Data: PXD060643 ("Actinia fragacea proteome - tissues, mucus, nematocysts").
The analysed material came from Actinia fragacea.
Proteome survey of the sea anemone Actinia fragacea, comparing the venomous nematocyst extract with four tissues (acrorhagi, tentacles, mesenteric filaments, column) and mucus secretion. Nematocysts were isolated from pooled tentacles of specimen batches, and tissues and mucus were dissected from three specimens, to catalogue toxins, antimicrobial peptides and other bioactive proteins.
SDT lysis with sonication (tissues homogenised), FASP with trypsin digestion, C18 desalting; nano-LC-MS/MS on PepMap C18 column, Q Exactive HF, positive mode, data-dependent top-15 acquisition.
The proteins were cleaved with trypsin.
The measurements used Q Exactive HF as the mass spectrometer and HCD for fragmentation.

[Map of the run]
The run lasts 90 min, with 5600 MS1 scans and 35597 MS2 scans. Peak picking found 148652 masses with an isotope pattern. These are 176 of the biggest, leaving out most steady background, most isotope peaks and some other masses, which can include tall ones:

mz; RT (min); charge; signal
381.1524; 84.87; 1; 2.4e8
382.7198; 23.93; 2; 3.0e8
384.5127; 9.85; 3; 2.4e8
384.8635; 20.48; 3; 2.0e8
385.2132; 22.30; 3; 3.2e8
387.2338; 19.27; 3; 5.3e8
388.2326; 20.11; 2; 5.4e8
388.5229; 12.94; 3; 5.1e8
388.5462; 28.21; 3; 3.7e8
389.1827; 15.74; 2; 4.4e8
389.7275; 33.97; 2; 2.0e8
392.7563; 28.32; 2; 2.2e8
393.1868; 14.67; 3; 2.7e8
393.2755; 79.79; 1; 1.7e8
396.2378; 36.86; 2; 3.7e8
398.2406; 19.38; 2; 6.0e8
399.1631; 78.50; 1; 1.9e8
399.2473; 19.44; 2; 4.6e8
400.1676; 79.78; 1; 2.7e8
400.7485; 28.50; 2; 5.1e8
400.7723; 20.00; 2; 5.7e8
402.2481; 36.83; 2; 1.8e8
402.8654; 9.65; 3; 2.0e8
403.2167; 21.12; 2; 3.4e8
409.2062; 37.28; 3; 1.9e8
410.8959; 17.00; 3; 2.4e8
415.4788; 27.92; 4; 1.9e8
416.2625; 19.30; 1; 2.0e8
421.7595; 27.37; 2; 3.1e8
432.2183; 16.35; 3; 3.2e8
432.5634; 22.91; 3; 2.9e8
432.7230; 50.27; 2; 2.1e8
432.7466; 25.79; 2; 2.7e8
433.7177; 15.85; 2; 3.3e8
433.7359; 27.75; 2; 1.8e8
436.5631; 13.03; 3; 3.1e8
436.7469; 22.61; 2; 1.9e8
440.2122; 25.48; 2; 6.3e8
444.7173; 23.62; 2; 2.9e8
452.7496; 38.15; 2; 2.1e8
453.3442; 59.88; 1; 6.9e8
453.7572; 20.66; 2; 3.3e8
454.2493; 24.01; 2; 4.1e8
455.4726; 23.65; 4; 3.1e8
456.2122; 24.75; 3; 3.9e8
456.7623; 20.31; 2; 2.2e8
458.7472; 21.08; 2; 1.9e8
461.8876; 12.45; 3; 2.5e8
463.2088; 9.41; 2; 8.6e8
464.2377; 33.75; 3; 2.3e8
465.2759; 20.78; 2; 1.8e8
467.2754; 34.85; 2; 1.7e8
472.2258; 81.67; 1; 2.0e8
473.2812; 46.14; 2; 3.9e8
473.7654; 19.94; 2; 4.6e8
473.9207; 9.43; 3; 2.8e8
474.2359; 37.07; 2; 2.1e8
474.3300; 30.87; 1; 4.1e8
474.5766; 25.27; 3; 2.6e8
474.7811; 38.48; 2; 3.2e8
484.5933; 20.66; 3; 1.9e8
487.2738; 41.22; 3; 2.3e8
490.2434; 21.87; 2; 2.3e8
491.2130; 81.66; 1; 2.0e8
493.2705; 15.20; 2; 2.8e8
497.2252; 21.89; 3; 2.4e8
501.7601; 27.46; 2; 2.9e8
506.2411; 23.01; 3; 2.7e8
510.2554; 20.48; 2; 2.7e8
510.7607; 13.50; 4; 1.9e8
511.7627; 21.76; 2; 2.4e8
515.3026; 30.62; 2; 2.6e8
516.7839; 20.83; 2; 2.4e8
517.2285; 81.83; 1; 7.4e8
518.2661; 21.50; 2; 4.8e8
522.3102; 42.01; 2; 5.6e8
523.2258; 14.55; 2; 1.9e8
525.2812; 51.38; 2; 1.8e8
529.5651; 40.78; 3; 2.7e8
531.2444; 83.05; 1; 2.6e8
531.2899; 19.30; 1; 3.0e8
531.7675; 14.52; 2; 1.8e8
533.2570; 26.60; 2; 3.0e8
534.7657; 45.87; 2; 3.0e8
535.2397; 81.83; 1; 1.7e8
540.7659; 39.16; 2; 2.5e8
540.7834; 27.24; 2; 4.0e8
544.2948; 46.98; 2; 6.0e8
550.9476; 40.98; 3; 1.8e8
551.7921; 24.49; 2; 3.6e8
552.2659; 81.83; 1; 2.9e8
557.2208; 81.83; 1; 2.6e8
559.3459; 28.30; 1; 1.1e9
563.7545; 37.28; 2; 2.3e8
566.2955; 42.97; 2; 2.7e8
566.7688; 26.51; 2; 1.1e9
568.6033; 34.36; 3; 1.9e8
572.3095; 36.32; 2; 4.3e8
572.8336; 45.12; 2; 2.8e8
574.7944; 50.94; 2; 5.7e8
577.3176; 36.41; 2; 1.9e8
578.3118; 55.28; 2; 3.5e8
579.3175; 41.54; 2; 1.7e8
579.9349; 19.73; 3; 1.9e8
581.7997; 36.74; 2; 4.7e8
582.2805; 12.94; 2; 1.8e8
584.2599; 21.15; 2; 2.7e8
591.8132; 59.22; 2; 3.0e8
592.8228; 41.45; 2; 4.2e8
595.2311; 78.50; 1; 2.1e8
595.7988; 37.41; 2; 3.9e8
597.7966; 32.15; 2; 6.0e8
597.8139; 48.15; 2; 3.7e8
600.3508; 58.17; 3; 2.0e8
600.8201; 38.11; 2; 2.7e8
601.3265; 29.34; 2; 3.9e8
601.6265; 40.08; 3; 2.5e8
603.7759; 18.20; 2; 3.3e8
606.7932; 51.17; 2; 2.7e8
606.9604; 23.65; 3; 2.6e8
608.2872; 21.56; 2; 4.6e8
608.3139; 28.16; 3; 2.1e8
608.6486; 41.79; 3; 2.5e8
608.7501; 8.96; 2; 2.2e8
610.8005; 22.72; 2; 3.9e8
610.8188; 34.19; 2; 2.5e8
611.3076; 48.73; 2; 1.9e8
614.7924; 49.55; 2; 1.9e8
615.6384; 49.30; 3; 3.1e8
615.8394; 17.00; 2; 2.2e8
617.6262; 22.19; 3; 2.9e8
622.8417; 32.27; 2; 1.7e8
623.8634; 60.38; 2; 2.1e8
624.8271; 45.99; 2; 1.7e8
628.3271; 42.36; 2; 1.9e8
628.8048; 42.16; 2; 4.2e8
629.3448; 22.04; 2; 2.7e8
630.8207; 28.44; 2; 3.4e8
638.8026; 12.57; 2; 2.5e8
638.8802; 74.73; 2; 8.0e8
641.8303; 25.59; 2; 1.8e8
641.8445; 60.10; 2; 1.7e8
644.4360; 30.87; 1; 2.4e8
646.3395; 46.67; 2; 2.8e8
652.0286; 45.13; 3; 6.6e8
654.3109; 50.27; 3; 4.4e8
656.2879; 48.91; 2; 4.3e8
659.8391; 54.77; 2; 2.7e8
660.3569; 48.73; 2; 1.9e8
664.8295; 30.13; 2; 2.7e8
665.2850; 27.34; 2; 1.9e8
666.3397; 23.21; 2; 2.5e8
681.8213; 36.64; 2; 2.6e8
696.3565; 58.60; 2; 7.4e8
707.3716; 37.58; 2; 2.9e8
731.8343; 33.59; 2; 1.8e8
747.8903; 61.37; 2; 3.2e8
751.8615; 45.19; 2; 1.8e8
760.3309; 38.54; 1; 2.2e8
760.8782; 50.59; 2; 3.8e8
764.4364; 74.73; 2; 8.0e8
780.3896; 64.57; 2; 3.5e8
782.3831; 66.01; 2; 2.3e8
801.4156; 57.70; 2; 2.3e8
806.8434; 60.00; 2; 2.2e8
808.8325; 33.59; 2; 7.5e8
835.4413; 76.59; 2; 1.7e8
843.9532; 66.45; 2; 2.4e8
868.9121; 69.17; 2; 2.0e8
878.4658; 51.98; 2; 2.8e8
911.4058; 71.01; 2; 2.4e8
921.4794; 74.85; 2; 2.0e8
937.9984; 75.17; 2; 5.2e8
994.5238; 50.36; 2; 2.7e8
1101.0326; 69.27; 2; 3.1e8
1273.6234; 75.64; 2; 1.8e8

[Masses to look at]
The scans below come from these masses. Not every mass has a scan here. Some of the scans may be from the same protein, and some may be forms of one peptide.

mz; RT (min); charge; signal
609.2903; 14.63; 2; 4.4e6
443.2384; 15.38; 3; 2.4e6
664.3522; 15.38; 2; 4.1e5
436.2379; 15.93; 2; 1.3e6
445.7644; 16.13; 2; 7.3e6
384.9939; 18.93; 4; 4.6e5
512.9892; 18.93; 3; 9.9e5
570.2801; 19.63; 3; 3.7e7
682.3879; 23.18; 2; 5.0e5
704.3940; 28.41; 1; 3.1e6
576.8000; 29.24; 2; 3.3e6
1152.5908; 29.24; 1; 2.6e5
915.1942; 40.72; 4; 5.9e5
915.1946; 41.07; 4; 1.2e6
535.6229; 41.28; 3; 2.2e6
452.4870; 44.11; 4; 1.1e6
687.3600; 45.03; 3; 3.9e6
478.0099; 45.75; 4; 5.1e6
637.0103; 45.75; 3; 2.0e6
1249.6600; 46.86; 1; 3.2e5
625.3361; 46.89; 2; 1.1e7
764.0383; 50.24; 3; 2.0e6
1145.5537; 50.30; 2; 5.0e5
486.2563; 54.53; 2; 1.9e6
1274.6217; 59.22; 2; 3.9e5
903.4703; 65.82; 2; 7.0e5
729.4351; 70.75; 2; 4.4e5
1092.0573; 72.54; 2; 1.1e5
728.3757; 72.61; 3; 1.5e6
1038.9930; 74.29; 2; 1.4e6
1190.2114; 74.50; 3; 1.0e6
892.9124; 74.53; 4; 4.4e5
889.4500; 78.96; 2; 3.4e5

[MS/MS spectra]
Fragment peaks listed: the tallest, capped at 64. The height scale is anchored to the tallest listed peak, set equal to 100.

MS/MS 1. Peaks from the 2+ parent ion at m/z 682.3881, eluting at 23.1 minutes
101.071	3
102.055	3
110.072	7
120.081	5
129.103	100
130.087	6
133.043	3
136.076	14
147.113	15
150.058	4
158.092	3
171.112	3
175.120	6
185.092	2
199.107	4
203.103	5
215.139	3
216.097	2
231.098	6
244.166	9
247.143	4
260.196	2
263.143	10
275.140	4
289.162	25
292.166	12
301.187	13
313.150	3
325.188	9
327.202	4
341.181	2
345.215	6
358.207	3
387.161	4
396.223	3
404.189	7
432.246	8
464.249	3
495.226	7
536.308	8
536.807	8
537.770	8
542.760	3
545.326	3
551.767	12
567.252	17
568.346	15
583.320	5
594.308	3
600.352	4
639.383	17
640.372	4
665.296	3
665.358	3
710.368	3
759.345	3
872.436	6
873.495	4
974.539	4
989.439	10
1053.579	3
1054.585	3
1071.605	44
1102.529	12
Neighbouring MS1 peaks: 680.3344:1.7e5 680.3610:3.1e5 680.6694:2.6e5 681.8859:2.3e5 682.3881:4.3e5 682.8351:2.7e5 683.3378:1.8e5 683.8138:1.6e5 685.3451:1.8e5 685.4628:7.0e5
Candidates:
1) YKPTNTLLSPTK via the M+1 peak 99%
Protein: Hemicentin-1-like (LOC116295302, A0A6P8I233, Actinia tenebrosa)
Fragment ions:
129.10  y1-H2O
1071.61  y10
147.11  y1
136.08  Imm-Y
292.17  b2
432.25  y4
536.31  y10 2+
536.81  y10 2+ isotope
130.09  y1-NH3
345.22  y3
275.14  b2-NH3
327.20  y3-H2O
974.54  y9
640.37  int(PTNTLL)
600.35  y11 2+
873.50  y8
545.33  y5
1054.59  y10-NH3
313.15  int(PTN)
1053.58  y10-H2O

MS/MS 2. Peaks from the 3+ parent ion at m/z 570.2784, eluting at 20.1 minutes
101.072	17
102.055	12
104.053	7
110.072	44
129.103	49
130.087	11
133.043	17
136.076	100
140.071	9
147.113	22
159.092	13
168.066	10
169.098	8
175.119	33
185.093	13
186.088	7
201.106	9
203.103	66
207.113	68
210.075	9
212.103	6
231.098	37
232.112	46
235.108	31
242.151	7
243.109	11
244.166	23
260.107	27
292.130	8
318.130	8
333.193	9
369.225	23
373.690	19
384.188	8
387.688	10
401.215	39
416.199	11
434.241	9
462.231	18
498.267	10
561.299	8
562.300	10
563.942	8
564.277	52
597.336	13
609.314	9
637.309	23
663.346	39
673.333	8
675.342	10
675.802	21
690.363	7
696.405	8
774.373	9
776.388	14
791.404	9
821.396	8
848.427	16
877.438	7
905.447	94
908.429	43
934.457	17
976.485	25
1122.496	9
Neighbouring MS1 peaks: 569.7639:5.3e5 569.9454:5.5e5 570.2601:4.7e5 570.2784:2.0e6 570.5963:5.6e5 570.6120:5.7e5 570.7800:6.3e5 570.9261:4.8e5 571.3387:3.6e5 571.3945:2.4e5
Candidates: unknown

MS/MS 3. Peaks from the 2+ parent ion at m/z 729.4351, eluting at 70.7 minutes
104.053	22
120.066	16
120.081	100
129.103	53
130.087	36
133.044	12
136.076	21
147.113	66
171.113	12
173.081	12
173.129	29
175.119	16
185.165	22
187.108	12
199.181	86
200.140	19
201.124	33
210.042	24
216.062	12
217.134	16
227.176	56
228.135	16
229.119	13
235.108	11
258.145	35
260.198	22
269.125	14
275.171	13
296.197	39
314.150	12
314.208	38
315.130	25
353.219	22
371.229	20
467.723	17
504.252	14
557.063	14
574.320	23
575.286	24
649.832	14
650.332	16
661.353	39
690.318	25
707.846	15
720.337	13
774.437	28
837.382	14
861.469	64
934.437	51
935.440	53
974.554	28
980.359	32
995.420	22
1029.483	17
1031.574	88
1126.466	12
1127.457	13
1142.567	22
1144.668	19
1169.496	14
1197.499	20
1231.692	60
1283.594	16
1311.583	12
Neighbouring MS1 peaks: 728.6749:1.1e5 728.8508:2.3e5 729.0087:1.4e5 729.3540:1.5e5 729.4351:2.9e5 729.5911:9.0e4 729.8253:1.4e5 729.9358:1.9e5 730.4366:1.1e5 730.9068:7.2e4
Candidates:
1) LLSLGLSLSGLEQK 99%
Protein: N-acetyl-D-glucosamine kinase (LOC116301978, A0A6P8IJX4, Actinia tenebrosa)
Fragment ions:
1031.57  y10
199.18  a2
147.11  y1
861.47  y8
1231.69  y12
227.18  b2
129.10  y1-H2O
661.35  y6
296.20  b3-H2O
314.21  b3
130.09  y1-NH3
258.15  y2-NH3
201.12  int(LS)
173.13  int(LS-CO)
974.55  y9
774.44  y7
574.32  y5
371.23  int(LSLG)
1144.67  y11
275.17  y2
171.11  int(LG)

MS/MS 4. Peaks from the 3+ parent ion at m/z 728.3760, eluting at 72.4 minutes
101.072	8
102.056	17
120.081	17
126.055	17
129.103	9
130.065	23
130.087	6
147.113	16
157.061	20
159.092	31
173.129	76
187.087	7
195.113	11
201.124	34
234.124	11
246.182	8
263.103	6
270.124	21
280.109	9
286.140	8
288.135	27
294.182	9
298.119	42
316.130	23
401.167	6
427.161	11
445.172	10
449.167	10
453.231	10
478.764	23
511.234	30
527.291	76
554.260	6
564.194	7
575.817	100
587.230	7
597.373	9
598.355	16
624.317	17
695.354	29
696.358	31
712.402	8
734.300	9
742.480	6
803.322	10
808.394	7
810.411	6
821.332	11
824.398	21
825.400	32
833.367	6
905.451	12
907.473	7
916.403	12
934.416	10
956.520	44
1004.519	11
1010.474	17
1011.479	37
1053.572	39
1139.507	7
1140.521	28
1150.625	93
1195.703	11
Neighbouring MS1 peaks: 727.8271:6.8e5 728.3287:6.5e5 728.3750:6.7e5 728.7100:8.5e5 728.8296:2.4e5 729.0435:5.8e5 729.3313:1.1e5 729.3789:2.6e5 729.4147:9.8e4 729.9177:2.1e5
Candidates:
1) TVFDADDGLVPPPFDITHVK 99%
Protein: N-acetyl-D-glucosamine kinase (LOC116301978, A0A6P8IJX4, Actinia tenebrosa)
Fragment ions:
575.82  y10 2+
1150.63  y10
173.13  a2
527.29  y9 2+
956.52  y8
1053.57  y9
201.12  b2
478.76  y8 2+
120.08  Imm-F
147.11  y1
916.40  b9-H2O
195.11  int(PP)
821.33  b8
449.17  int(FDAD)
803.32  b8-H2O
934.42  b9
129.10  y1-H2O
294.18  int(VPP)
597.37  y5
286.14  int(DGL)
246.18  y2
712.40  y6
263.10  int(FD)
401.17  int(DDGL)
554.26  int(PPPFD)
130.09  y1-NH3

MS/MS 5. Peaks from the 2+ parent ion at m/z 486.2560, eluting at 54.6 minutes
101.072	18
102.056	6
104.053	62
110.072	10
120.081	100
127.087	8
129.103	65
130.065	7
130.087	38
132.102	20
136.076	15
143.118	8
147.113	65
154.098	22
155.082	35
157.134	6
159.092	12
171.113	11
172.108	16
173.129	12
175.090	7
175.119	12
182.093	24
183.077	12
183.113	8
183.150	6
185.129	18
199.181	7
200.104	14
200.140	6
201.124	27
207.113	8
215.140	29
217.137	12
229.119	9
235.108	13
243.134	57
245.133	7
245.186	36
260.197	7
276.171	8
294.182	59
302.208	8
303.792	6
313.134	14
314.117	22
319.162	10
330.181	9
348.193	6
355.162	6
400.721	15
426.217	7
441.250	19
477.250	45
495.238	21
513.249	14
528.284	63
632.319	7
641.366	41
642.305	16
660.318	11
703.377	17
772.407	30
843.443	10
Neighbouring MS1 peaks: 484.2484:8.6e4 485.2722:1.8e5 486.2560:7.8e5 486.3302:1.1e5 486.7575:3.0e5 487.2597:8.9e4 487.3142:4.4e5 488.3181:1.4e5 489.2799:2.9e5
Candidates:
1) QAMLSFFK 99%
Protein: N-acetyl-D-glucosamine kinase (LOC116301978, A0A6P8IJX4, Actinia tenebrosa)
Fragment ions:
120.08  Imm-F
129.10  y1-H2O
147.11  y1
528.28  y4
104.05  Imm-M
294.18  y2
477.25  precursor-H2O 2+
641.37  y5
130.09  y1-NH3
772.41  y6
201.12  int(LS)
182.09  b2-H2O
314.12  b3-NH3
441.25  y3
101.07  a1
172.11  a2
313.13  b3-H2O
200.10  b2
513.25  b5-H2O
235.11  int(SF)
183.08  b2-NH3
173.13  int(LS-CO)
217.14  int(ML-CO)
660.32  b6-H2O
843.44  y7
330.18  int(LSF-H2O)
207.11  int(SF-CO)
276.17  y2-H2O
183.11  int(LS-H2O)
426.22  b4-H2O
245.13  int(ML)
348.19  int(LSF)

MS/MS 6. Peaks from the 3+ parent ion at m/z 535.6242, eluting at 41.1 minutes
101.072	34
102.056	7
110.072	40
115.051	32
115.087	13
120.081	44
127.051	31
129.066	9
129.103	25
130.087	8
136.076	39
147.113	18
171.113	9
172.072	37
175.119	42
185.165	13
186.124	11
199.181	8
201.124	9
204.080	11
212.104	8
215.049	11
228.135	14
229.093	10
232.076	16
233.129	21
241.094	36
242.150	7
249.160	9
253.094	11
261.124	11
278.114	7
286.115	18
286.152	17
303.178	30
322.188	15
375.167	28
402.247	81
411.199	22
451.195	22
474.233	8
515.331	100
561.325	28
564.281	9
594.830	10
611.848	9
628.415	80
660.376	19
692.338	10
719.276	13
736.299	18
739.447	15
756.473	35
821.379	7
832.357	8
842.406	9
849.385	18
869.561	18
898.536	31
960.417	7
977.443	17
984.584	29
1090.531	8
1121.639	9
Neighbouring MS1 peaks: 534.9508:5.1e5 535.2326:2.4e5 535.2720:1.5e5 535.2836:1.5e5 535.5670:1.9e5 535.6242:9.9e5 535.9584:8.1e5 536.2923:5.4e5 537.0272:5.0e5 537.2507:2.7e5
Candidates:
1) GGGNPTHDIQLLVQR 99%
Protein: Heterogeneous nuclear ribonucleoprotein K-like (LOC116294627, A0A6P8HZM3, Actinia tenebrosa)
Fragment ions:
515.33  y4
402.25  y3
628.42  y5
175.12  y1
110.07  Imm-H
172.07  b3
756.47  y6
101.07  Imm-Q
115.05  b2
303.18  y2
984.58  y8
561.33  y9 2+
451.20  int(PTHD)
660.38  y11 2+
849.39  b9
286.12  b4
736.30  b8
869.56  y7
977.44  b10
286.15  y2-NH3
739.45  y6-NH3
228.14  int(VQ)
719.28  b8-NH3
253.09  int(HD)
692.34  int(PTHDIQ)
229.09  int(GGN)
1121.64  y9
611.85  y10 2+
564.28  int(PTHDI)
832.36  b9-NH3
212.10  int(NP)
1090.53  b11
960.42  b10-NH3
242.15  int(IQ)

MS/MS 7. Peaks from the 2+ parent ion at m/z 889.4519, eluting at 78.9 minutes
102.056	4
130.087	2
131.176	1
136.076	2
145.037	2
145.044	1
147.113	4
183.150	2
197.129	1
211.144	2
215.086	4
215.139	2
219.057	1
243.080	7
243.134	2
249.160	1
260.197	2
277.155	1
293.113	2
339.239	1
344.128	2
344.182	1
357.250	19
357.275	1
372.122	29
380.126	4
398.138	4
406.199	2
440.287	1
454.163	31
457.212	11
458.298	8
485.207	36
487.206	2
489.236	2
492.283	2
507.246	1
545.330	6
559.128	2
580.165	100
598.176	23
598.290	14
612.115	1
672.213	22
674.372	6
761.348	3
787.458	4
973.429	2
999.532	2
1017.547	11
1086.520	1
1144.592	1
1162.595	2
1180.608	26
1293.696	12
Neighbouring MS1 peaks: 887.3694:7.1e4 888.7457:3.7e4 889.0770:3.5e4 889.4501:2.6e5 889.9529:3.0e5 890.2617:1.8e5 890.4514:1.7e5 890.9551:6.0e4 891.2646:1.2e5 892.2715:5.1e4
Candidates:
1) C[Pyro-carbamidomethyl]VEIIYETLESTPLK 75%
Protein: Heterogeneous nuclear ribonucleoprotein K-like (LOC116294627, A0A6P8HZM3, Actinia tenebrosa), if the peptide is right
Fragment ions:
485.21  b4
372.12  b3
1180.61  y10
357.25  y3
598.29  b5
1293.70  y11
457.21  a4
1017.55  y9
458.30  y4
243.08  b2
545.33  y5
674.37  y6
787.46  y7
215.09  a2
102.06  Imm-E
147.11  y1
761.35  b6
1162.60  y10-H2O
136.08  Imm-Y
260.20  y2
243.13  int(EI)
211.14  int(PL)
215.14  int(TL)
344.13  a3
973.43  b8-H2O
406.20  int(IYE)
999.53  y9-H2O
183.15  int(PL-CO)
293.11  int(YE)
130.09  y1-NH3
277.16  int(IY)
1086.52  b9-H2O
197.13  int(TL-H2O)
249.16  int(IY-CO)
339.24  y3-H2O
344.18  int(ETL)
440.29  y4-H2O
507.25  int(IYET)

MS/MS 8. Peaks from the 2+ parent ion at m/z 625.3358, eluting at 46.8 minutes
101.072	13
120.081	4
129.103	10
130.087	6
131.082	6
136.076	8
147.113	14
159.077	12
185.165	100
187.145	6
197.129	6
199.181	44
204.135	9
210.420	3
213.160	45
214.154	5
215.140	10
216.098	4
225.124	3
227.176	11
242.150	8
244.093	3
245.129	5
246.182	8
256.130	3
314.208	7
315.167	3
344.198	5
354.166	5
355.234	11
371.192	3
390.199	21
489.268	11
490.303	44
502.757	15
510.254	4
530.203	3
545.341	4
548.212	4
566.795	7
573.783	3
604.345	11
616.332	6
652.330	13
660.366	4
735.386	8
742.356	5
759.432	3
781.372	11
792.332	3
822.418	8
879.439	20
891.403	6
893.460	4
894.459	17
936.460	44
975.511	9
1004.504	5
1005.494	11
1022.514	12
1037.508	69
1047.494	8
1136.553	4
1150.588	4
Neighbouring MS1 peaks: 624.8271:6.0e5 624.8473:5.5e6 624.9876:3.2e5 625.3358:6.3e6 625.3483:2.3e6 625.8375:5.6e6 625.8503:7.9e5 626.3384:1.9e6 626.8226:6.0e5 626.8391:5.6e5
Candidates:
1) VLTGGSMNPFVK 99%
Protein: alanine transaminase (LOC116300404, A0A6P8ICA3, Actinia tenebrosa)
Fragment ions:
185.17  a2
1037.51  y10
213.16  b2
936.46  y9
490.30  y4
879.44  y8
147.11  y1
159.08  int(TG)
604.35  y5
129.10  y1-H2O
215.14  int(LT)
822.42  y7
735.39  y6
246.18  y2
314.21  b3
566.80  y11-H2O 2+
130.09  y1-NH3
197.13  int(LT-H2O)
616.33  precursor-H2O 2+
187.15  int(LT-CO)
131.08  int(TG-CO)
344.20  int(PFV)
245.13  int(PF)
742.36  b8-H2O
510.25  y10-H2O 2+
120.08  Imm-F
216.10  int(TGG)
1150.59  y11
Another precursor seems to contribute: LIQLEYVGEGK/2 at m/z 624.85, with y2 204.14, b2 227.18, b3 355.23, y4 390.20, y5 489.27, y6 652.33, y7 781.37, y8 894.46, y9 1022.51

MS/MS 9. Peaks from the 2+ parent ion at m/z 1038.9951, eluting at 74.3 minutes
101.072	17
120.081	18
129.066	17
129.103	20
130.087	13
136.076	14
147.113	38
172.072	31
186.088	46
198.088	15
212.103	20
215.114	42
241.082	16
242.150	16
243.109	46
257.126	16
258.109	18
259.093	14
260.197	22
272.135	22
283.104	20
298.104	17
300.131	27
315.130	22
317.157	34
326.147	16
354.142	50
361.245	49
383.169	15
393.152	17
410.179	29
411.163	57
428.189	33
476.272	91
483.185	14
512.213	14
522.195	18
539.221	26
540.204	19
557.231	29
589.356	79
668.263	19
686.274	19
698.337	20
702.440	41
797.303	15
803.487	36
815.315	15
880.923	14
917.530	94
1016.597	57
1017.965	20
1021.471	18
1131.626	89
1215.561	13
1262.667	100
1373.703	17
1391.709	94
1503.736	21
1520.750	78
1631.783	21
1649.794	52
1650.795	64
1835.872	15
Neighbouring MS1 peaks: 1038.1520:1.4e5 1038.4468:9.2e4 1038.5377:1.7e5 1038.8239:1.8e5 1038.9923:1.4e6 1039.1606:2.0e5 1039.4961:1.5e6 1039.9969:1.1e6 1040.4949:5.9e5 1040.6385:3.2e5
Candidates:
1) GGAAGQEDEMDVNTLLDTLK 45%
2) GGAAGQEEDMDVNTLLDTLK 25%
These differ by one swap of neighbours.
Fragment ions, taking the likeliest candidate:
1262.67  y11
917.53  y8
1391.71  y12
476.27  y4
1131.63  y10
589.36  y5
1016.60  y9
361.25  y3
186.09  b3
702.44  y6
147.11  y1
803.49  y7
315.13  int(GQE)
260.20  y2
129.10  y1-H2O
686.27  b8
668.26  b8-H2O
258.11  int(QE)
1373.70  y12-H2O
101.07  Imm-Q
129.07  int(GA)
257.13  b4
797.30  b9-H2O
815.32  b9
130.09  y1-NH3

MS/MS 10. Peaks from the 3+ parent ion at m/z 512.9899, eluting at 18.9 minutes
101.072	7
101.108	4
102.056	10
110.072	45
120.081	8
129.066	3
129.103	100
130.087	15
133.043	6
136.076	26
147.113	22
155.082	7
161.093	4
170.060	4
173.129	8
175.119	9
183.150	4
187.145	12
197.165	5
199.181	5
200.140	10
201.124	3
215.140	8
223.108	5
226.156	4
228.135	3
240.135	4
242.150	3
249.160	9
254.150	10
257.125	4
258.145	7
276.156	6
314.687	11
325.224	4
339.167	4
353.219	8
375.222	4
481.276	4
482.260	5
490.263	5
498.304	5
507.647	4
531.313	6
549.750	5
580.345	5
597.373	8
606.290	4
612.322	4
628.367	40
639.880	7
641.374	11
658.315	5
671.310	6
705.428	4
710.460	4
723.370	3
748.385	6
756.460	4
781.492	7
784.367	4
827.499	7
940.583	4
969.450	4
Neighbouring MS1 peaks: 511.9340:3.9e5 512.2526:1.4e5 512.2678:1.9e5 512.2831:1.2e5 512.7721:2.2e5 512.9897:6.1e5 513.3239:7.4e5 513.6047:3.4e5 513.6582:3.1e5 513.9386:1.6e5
Candidates:
1) KIQQVLAKPGVVEK 99%
Protein: Glutathione synthetase (LOC116300109, A0A6P8IDZ1, Actinia tenebrosa)
Fragment ions:
129.10  y1-H2O
628.37  y6
147.11  y1
130.09  y1-NH3
314.69  y6 2+
254.15  int(PGV)
102.06  Imm-E
353.22  b3-NH3
597.37  b5
101.07  Imm-Q
781.49  b7
827.50  y8
258.15  y2-H2O
639.88  y12-NH3 2+
276.16  y2
531.31  y5
482.26  int(PGVVE)
580.35  b5-NH3
498.30  b4
375.22  y3
710.46  b6
940.58  y9
756.46  y7
481.28  b4-NH3
101.11  a1

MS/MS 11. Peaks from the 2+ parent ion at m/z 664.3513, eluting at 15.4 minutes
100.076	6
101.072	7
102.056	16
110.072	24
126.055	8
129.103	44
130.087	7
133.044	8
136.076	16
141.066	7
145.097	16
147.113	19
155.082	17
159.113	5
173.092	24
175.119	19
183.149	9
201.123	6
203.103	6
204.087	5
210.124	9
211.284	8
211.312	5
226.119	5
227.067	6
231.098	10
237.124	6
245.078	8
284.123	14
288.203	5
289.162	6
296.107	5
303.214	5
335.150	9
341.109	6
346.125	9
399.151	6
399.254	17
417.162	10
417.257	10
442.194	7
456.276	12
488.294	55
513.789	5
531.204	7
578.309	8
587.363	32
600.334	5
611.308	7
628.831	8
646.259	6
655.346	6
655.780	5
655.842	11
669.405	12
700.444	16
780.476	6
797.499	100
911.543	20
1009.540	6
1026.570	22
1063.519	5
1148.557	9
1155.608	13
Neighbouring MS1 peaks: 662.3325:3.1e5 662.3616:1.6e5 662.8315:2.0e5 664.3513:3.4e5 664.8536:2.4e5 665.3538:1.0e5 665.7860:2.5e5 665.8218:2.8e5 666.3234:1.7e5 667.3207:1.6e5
Candidates:
1) ATEDNPLVANRK 99%
Protein: Histone-binding protein N1/N2-like isoform X1 (LOC116293519, A0A6P8HW04, Actinia tenebrosa)
Fragment ions:
797.50  y7
488.29  y4
129.10  y1-H2O
587.36  y5
173.09  b2
1026.57  y9
911.54  y8
147.11  y1
155.08  b2-H2O
399.25  y7 2+
700.44  y6
102.06  Imm-E
145.10  a2
284.12  b3-H2O
1155.61  y10
456.28  y8 2+
655.84  precursor-NH3 2+
417.16  b4
417.26  y3
231.10  int(TE)
346.13  int(TED)
578.31  y10 2+
245.08  int(ED)
628.83  y11 2+
130.09  y1-NH3
531.20  b5
1009.54  y9-NH3
780.48  y7-NH3
203.10  int(TE-CO)
655.35  precursor-H2O 2+
227.07  int(ED-H2O)
399.15  b4-H2O
303.21  y2
513.79  y9 2+

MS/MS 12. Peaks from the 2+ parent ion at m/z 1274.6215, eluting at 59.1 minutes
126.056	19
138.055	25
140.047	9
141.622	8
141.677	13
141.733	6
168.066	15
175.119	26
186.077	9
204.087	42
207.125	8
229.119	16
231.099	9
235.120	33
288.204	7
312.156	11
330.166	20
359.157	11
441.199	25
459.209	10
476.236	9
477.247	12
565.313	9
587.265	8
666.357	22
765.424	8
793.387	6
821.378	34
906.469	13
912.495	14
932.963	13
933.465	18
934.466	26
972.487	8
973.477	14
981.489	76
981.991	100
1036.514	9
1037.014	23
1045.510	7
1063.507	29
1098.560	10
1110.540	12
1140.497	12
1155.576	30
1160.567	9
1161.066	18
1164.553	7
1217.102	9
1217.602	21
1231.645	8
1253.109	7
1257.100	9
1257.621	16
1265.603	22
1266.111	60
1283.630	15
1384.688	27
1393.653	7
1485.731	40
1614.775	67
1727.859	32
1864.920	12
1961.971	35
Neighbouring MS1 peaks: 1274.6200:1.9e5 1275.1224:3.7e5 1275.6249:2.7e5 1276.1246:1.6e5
Candidates: not identified

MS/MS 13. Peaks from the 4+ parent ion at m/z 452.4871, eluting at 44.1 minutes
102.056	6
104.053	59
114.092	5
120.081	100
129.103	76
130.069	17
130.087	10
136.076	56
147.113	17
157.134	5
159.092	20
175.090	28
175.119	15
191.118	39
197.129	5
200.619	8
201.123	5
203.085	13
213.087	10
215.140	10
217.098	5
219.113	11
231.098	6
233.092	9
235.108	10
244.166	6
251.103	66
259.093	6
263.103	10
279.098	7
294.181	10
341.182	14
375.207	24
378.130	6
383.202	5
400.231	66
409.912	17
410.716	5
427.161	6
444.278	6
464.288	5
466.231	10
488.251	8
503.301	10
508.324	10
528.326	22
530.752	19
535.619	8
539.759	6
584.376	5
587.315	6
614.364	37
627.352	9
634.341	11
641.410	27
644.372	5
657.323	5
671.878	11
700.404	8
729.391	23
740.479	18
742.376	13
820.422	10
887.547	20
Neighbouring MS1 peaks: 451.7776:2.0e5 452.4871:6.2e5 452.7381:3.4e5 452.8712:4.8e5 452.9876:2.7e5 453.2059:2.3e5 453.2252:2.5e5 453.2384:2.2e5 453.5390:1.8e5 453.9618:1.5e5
Candidates:
1) MAFDDPDKFVLKPQR 99%
Protein: Glutathione synthetase (LOC116300109, A0A6P8IDZ1, Actinia tenebrosa)
Fragment ions:
120.08  Imm-F
400.23  y3
104.05  Imm-M
191.12  int(AF-CO)
614.36  y10 2+
175.09  a2
641.41  y5
729.39  y12 2+
528.33  y4
887.55  y7
740.48  y6
409.91  y10 3+
175.12  y1
341.18  int(PDK)
203.09  b2
219.11  int(AF)
671.88  y11 2+
213.09  int(DP)
263.10  int(FD)
235.11  int(FD-CO)
508.32  y8 2+
535.62  y13 3+
200.62  y3 2+
488.25  int(PDKF)
700.40  int(PDKFVL)
378.13  int(FDD)
587.32  int(PDKFV)
444.28  y7 2+
383.20  y3-NH3
201.12  y3 2+ isotope
Another precursor seems to contribute: DYEEWMKPMK/3 at m/z 452.87, with y1 147.11, b2 279.10, y3 375.21, y4 503.30, y5 634.34, y6 820.42

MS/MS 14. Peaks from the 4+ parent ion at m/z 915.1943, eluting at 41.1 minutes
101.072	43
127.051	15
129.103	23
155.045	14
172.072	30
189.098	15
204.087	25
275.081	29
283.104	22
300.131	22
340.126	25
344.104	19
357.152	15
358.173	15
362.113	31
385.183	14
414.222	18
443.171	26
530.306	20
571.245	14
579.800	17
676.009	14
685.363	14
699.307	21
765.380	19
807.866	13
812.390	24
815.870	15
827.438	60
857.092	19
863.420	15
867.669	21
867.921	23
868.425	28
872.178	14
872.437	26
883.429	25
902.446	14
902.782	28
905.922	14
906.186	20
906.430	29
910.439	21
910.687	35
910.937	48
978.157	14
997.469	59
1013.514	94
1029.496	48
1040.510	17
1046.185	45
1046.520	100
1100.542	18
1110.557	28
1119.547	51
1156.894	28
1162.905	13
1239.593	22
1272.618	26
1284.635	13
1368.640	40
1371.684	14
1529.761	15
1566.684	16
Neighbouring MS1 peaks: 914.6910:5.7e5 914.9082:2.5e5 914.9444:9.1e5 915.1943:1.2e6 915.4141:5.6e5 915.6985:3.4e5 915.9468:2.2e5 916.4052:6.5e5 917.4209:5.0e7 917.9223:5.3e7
Candidates:
1) GNQGYGFNLHGDKNQPGQTISAVDKDSPAEQGGLR via the M+2 peak 90%
Protein: Na(+)/H(+) exchange regulatory cofactor NHE-RF1-like (LOC116300885, A0A6P8IG82, Actinia tenebrosa)
Fragment ions:
1046.52  y30 3+ isotope
1013.51  y20 2+
827.44  y8
1119.55  y32 3+
910.94  precursor-NH3 4+ 2nd isotope
1029.50  y10
1046.19  y30 3+
101.07  Imm-Q
910.69  precursor-NH3 4+ isotope
172.07  b2
902.78  y26 3+ isotope
1272.62  y12
340.13  b4-NH3
283.10  b3-NH3
300.13  b3
910.44  precursor-NH3 4+
530.31  y5
765.38  y15 2+
1100.54  y31 3+
414.22  y8 2+
815.87  b15 2+
358.17  int(DKN)
357.15  b4
1529.76  y15
676.01  y20 3+
978.16  y28 3+
902.45  y26 3+
1371.68  y13
155.05  b2-NH3
1284.64  y25 2+

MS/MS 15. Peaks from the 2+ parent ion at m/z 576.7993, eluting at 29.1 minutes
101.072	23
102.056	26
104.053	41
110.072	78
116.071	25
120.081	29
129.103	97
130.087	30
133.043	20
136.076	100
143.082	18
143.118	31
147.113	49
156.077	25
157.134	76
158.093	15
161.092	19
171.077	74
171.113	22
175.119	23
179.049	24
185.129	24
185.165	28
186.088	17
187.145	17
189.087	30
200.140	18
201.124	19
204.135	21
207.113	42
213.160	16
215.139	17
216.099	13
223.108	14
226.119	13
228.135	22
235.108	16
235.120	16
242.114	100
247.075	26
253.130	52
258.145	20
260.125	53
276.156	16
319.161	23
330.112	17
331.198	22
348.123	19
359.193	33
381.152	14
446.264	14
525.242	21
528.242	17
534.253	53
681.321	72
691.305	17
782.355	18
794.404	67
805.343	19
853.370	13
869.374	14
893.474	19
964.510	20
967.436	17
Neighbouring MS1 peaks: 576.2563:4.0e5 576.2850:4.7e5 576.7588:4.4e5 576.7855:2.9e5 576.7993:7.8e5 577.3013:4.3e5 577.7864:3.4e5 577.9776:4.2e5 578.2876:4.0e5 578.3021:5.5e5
Candidates:
1) STAVIFSQDGK 99%
Protein: N-acetyl-D-glucosamine kinase (LOC116301978, A0A6P8IJX4, Actinia tenebrosa)
Fragment ions:
242.11  b3-H2O
129.10  y1-H2O
171.08  b2-H2O
681.32  y6
794.40  y7
534.25  y5
260.13  b3
147.11  y1
359.19  b4
130.09  y1-NH3
189.09  b2
120.08  Imm-F
101.07  Imm-Q
319.16  y3
331.20  a4
204.14  y2
964.51  y9
893.47  y8
161.09  a2

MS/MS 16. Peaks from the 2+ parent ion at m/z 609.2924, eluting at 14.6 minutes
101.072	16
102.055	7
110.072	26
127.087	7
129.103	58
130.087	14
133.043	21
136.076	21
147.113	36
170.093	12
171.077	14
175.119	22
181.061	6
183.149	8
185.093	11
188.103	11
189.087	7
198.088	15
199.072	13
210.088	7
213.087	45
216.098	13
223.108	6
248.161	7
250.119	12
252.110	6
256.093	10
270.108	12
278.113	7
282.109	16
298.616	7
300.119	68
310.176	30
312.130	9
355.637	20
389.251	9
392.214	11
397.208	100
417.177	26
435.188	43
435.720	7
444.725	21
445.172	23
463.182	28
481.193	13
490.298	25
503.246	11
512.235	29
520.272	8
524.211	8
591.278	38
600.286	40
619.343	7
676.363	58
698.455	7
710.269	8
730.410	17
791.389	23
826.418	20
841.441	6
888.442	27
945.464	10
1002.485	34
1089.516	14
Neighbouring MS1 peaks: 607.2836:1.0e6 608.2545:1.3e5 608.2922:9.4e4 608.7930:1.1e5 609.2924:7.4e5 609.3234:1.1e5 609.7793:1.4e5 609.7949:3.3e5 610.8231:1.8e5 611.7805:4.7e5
Candidates:
1) QSGGPDGETTIR 99%
Protein: Heterogeneous nuclear ribonucleoprotein K-like (LOC116294627, A0A6P8HZM3, Actinia tenebrosa)
Fragment ions:
676.36  y6
600.29  precursor-H2O 2+
1002.49  y10
888.44  y8
490.30  y4
791.39  y7
175.12  y1
444.73  y8 2+
101.07  a1
198.09  b2-H2O
1089.52  y11
199.07  b2-NH3
216.10  b2
270.11  int(GPD)
188.10  a2
945.46  y9
256.09  b3-NH3
312.13  b4-H2O
389.25  y3
524.21  b6-H2O
710.27  b8-H2O
435.72  y8-H2O 2+
102.06  Imm-E
619.34  y5

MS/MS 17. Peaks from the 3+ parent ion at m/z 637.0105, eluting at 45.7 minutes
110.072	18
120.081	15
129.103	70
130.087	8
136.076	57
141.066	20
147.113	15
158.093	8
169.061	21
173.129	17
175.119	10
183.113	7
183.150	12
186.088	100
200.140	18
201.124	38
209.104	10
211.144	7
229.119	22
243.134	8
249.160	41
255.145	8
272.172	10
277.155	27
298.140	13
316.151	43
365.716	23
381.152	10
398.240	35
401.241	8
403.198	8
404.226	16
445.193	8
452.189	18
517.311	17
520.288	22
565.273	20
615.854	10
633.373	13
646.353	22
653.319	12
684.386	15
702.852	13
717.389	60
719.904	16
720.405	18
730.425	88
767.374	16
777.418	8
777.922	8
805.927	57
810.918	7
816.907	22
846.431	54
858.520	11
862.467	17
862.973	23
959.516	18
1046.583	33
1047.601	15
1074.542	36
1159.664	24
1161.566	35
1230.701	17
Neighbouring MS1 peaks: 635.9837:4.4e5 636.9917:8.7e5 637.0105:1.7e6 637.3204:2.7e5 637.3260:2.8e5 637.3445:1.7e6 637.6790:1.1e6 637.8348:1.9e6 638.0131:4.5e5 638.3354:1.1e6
Candidates:
1) ANIGDAHALGMKPLTFPR 99%
Protein: alanine transaminase (LOC116300404, A0A6P8ICA3, Actinia tenebrosa)
Fragment ions:
186.09  b2
730.43  y6
805.93  y15 2+
1046.58  y9
1159.66  y10
365.72  y6 2+
862.97  y16 2+ isotope
520.29  y4
169.06  b2-NH3
720.41  y13 2+ isotope
110.07  Imm-H
862.47  y16 2+
1230.70  y11
719.90  y13 2+
120.08  Imm-F
684.39  y12 2+
633.37  y5
858.52  y7
381.15  int(GDAH)
175.12  y1
272.17  y2
615.85  y11 2+
255.15  y2-NH3
777.92  y14 2+ isotope
158.09  a2
777.42  y14 2+
810.92  b16-NH3 2+
Another precursor seems to contribute: ISDLEAELAASR/2 at m/z 637.83, with b2 201.12, b3 316.15, y4 404.23, y5 517.31, y6 646.35, y7 717.39, y8 846.43, y9 959.52, y10 1074.54

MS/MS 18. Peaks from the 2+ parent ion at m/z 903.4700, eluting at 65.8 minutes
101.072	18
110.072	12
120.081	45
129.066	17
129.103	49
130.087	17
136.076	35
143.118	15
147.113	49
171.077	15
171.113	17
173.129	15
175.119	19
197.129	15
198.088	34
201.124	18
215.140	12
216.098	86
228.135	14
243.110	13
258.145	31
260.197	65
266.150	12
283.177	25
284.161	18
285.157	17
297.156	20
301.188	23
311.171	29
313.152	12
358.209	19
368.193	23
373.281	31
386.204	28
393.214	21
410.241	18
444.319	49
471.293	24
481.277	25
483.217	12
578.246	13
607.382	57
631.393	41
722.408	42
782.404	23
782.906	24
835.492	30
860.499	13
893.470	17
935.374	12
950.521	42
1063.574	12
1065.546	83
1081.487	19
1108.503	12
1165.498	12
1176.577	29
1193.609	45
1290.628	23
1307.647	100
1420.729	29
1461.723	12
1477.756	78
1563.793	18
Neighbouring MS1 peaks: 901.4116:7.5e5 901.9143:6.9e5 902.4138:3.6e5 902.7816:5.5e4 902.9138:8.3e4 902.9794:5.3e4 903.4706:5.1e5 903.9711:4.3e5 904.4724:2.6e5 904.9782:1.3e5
Candidates:
1) GASLGLNQDDIDYAILK 99%
Protein: Uncharacterized protein LOC116306827 (LOC116306827, A0A6P8IZ73, Actinia tenebrosa)
Fragment ions:
1307.65  y11
216.10  b3
1065.55  y9
1477.76  y13
260.20  y2
607.38  y5
129.10  y1-H2O
147.11  y1
444.32  y4
1193.61  y10
950.52  y8
722.41  y6
136.08  Imm-Y
198.09  b3-H2O
373.28  y3
258.15  int(SLG)
835.49  y7
311.17  b4-H2O
1176.58  y10-NH3
1420.73  y12
386.20  b5
481.28  b6-H2O
1290.63  y11-NH3
368.19  b5-H2O
358.21  a5
201.12  int(SL)
101.07  a2
130.09  y1-NH3
171.11  int(LG)
285.16  int(GLN)
129.07  b2
143.12  int(LG-CO)
173.13  int(SL-CO)
228.14  int(LN)
243.11  int(NQ)

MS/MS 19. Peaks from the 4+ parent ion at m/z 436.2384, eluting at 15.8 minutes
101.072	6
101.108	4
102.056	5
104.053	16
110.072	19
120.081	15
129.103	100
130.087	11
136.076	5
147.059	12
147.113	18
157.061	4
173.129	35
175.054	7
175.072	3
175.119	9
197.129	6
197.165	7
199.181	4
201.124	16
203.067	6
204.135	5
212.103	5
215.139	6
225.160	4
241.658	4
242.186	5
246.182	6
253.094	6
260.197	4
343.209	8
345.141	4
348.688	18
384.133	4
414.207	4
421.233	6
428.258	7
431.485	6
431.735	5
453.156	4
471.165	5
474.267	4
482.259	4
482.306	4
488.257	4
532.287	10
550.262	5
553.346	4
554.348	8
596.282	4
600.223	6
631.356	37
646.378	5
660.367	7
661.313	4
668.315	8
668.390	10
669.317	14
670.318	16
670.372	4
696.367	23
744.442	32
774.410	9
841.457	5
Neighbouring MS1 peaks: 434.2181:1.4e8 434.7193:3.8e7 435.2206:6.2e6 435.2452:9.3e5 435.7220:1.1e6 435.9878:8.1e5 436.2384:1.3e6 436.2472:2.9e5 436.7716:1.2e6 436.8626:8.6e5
Candidates:
1) ELKEGQSKPFDHVVK via the M+1 peak 80%
Protein: alanine transaminase (LOC116300404, A0A6P8ICA3, Actinia tenebrosa), if the peptide is right
Fragment ions:
129.10  y1-H2O
173.13  y3 2+
110.07  Imm-H
147.11  y1
120.08  Imm-F
130.09  y1-NH3
431.49  precursor-H2O 4+
215.14  a2
101.07  Imm-Q
246.18  y2
421.23  y7 2+
841.46  y7
102.06  a1
431.74  precursor-NH3 4+
596.28  int(PFDHV)
482.26  b4-H2O
482.31  y4
241.66  y4 2+
101.11  Imm-K

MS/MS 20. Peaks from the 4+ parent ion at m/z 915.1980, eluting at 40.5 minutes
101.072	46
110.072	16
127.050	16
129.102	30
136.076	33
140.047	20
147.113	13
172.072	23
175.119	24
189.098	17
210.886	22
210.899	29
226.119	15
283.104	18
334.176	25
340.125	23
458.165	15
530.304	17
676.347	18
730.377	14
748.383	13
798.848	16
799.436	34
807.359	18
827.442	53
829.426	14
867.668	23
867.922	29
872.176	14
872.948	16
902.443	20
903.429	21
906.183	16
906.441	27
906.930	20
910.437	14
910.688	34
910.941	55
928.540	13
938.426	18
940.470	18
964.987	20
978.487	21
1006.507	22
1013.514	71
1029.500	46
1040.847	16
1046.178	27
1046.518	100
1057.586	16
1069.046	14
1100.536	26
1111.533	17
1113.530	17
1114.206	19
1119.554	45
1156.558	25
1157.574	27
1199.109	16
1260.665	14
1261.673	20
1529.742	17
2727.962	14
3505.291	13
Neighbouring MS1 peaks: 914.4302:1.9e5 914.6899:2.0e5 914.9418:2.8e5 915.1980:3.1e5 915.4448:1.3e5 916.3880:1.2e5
Candidates:
1) GNQGYGFNLHGDKNQPGQTISAVDKDSPAEQGGLR via the M+2 peak 80%
Protein: Na(+)/H(+) exchange regulatory cofactor NHE-RF1-like (LOC116300885, A0A6P8IG82, Actinia tenebrosa), if the peptide is right
Fragment ions:
1046.52  y30 3+ isotope
1013.51  y20 2+
910.94  precursor-NH3 4+ 2nd isotope
827.44  y8
101.07  Imm-Q
1029.50  y10
1119.55  y32 3+
910.69  precursor-NH3 4+ isotope
136.08  Imm-Y
1157.57  y11
1046.18  y30 3+
1100.54  y31 3+
175.12  y1
340.13  b4-NH3
172.07  b2
902.44  y26 3+
964.99  y19 2+
283.10  b3-NH3
807.36  b15-NH3 2+
530.30  y5
1529.74  y15
110.07  Imm-H
910.44  precursor-NH3 4+
730.38  y7
1069.05  y21-NH3 2+

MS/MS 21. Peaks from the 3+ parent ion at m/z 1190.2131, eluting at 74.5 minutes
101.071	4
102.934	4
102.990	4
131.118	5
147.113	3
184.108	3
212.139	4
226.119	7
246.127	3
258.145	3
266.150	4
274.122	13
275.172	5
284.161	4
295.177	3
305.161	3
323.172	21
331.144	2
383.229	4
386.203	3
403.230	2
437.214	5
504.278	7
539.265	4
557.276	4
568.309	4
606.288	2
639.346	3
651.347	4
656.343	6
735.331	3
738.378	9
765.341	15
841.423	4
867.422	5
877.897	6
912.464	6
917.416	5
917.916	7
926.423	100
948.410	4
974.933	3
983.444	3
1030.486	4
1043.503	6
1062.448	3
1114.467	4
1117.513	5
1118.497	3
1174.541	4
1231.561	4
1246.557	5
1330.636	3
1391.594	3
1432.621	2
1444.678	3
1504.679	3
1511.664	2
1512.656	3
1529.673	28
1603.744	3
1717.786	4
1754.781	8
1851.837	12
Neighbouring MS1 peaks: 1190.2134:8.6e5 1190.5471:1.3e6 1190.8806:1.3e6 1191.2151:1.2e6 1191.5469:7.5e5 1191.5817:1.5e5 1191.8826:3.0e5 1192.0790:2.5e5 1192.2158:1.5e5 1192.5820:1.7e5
Candidates:
1) LC[Carbamidomethyl]PSVVGQAMMGC[Carbamidomethyl]LVNPPQPGEESYESFTQQK 99%
Protein: alanine transaminase (LOC116300404, A0A6P8ICA3, Actinia tenebrosa)
Fragment ions:
926.42  y16 2+
1529.67  y13
323.17  int(PPQ)
765.34  y13 2+
274.12  b2
1851.84  y16
738.38  y6
1754.78  y15
504.28  y4
917.92  y16-NH3 2+
226.12  int(PQ)
912.46  b9
877.90  y15 2+
1043.50  b10
656.34  b6
1117.51  y9
867.42  y7
437.21  int(NPPQ)
275.17  y2
1246.56  y10
917.42  y16-H2O 2+
1174.54  b11
1231.56  b12
841.42  b8
557.28  b5
539.27  b5-H2O
266.15  int(PSV-H2O)
101.07  Imm-Q
383.23  int(PSVV)
1717.79  b16
284.16  int(PSV)
1030.49  y8
568.31  int(PSVVGQ)
651.35  y5
147.11  y1
983.44  y17 2+
1391.59  b13
258.15  y2-NH3
386.20  y3-NH3
246.13  a2
1512.66  y13-NH3
974.93  y17-NH3 2+
1603.74  b15
1504.68  b14
606.29  int(PPQPGE)
403.23  y3
1432.62  y12
1511.66  y13-H2O
331.14  int(QAM)

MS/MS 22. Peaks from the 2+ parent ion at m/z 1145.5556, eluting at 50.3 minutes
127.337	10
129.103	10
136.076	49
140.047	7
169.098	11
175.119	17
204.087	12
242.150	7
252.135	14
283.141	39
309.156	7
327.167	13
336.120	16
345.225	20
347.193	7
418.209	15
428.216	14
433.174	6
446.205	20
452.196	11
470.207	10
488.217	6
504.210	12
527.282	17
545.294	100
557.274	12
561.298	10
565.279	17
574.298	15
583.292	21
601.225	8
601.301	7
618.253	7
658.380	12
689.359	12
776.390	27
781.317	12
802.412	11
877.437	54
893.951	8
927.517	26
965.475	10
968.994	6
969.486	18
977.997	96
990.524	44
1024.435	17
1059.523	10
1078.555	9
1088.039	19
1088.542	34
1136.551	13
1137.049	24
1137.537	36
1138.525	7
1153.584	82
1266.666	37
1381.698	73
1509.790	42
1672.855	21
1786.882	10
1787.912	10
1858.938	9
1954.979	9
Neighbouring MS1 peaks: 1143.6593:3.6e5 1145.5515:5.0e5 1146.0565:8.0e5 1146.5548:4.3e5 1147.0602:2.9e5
Candidates:
1) DGYPANYKDIYLTSGASEGIR 99%
Protein: alanine transaminase (LOC116300404, A0A6P8ICA3, Actinia tenebrosa)
Fragment ions:
978.00  y18 2+
1153.58  y11
1381.70  y13
877.44  y9
136.08  Imm-Y
990.52  y10
1509.79  y14
283.14  int(PAN)
1266.67  y12
1088.54  y20 2+ isotope
776.39  y8
1137.05  precursor-NH3 2+
1672.86  y15
345.23  y3
446.21  int(YPAN)
1088.04  y20 2+
969.49  y18-NH3 2+
175.12  y1
1024.44  b9
336.12  b3
574.30  int(PANYK)
1136.55  precursor-H2O 2+
781.32  b7
689.36  y7
504.21  b5
169.10  int(PA)
561.30  y5
1786.88  y16
1059.52  y19 2+
1954.98  y18
601.23  b6-NH3
893.95  y16 2+
618.25  b6
968.99  y18-H2O 2+
433.17  b4

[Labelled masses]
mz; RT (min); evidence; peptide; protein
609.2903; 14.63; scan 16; QSGGPDGETTIR; Heterogeneous nuclear ribonucleoprotein K-like (A0A6P8HZM3)
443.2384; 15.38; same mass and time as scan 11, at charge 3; ATEDNPLVANRK; Histone-binding protein N1/N2-like isoform X1 (A0A6P8HW04)
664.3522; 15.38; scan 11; ATEDNPLVANRK; Histone-binding protein N1/N2-like isoform X1 (A0A6P8HW04)
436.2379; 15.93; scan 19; ELKEGQSKPFDHVVK via the M+1 peak (uncertain); alanine transaminase (A0A6P8ICA3), if the peptide is right
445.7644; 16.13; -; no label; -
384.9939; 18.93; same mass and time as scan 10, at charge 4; KIQQVLAKPGVVEK; Glutathione synthetase (A0A6P8IDZ1)
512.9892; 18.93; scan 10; KIQQVLAKPGVVEK; Glutathione synthetase (A0A6P8IDZ1)
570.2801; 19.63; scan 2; no label; -
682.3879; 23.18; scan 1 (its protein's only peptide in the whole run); YKPTNTLLSPTK via the M+1 peak; Hemicentin-1-like (A0A6P8I233) (rests on one peptide)
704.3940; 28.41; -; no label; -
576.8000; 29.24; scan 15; STAVIFSQDGK; N-acetyl-D-glucosamine kinase (A0A6P8IJX4)
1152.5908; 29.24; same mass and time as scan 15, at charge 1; STAVIFSQDGK; N-acetyl-D-glucosamine kinase (A0A6P8IJX4)
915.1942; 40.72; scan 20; GNQGYGFNLHGDKNQPGQTISAVDKDSPAEQGGLR via the M+2 peak (uncertain); Na(+)/H(+) exchange regulatory cofactor NHE-RF1-like (A0A6P8IG82), if the peptide is right
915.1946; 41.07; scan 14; GNQGYGFNLHGDKNQPGQTISAVDKDSPAEQGGLR via the M+2 peak; Na(+)/H(+) exchange regulatory cofactor NHE-RF1-like (A0A6P8IG82)
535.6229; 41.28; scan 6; GGGNPTHDIQLLVQR; Heterogeneous nuclear ribonucleoprotein K-like (A0A6P8HZM3)
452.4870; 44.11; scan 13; MAFDDPDKFVLKPQR; Glutathione synthetase (A0A6P8IDZ1)
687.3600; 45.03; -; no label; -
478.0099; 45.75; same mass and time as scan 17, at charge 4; ANIGDAHALGMKPLTFPR; alanine transaminase (A0A6P8ICA3)
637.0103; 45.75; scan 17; ANIGDAHALGMKPLTFPR; alanine transaminase (A0A6P8ICA3)
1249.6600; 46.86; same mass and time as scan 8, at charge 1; VLTGGSMNPFVK; alanine transaminase (A0A6P8ICA3)
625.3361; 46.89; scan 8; VLTGGSMNPFVK; alanine transaminase (A0A6P8ICA3)
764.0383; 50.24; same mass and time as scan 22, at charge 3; DGYPANYKDIYLTSGASEGIR; alanine transaminase (A0A6P8ICA3)
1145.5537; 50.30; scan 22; DGYPANYKDIYLTSGASEGIR; alanine transaminase (A0A6P8ICA3)
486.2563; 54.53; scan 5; QAMLSFFK; N-acetyl-D-glucosamine kinase (A0A6P8IJX4)
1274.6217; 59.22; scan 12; no label; -
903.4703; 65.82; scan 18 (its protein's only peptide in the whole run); GASLGLNQDDIDYAILK; Uncharacterized protein LOC116306827 (A0A6P8IZ73) (rests on one peptide)
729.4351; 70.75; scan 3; LLSLGLSLSGLEQK; N-acetyl-D-glucosamine kinase (A0A6P8IJX4)
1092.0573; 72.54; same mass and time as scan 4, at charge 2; TVFDADDGLVPPPFDITHVK; N-acetyl-D-glucosamine kinase (A0A6P8IJX4)
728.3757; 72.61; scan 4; TVFDADDGLVPPPFDITHVK; N-acetyl-D-glucosamine kinase (A0A6P8IJX4)
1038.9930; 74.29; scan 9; GGAAGQEDEMDVNTLLDTLK (only a guess); -
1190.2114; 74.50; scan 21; LC[Carbamidomethyl]PSVVGQAMMGC[Carbamidomethyl]LVNPPQPGEESYESFTQQK; alanine transaminase (A0A6P8ICA3)
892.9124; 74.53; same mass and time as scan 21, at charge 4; LC[Carbamidomethyl]PSVVGQAMMGC[Carbamidomethyl]LVNPPQPGEESYESFTQQK; alanine transaminase (A0A6P8ICA3)
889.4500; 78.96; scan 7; C[Pyro-carbamidomethyl]VEIIYETLESTPLK (uncertain); Heterogeneous nuclear ribonucleoprotein K-like (A0A6P8HZM3), if the peptide is right

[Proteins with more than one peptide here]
- Scans 3, 4, 5 and 15: 4 peptides of N-acetyl-D-glucosamine kinase (LOC116301978, A0A6P8IJX4, Actinia tenebrosa). These scans cover residues 19-29, 72-85 and 170-197 of its 344 residues.
- Scans 6 and 16: 2 peptides of Heterogeneous nuclear ribonucleoprotein K-like (LOC116294627, A0A6P8HZM3, Actinia tenebrosa). These scans cover residues 54-65 and 133-147 of its 403 residues. Scan 7 may belong here too.
- Scans 8, 17, 21 and 22: 4 peptides of alanine transaminase (LOC116300404, A0A6P8ICA3, Actinia tenebrosa). These scans cover residues 39-50, 85-102, 163-183 and 367-398 of its 515 residues. Scan 19 may belong here too.
- Scans 10 and 13: 2 peptides of Glutathione synthetase (LOC116300109, A0A6P8IDZ1, Actinia tenebrosa). These scans cover residues 329-342 and 375-389 of its 493 residues.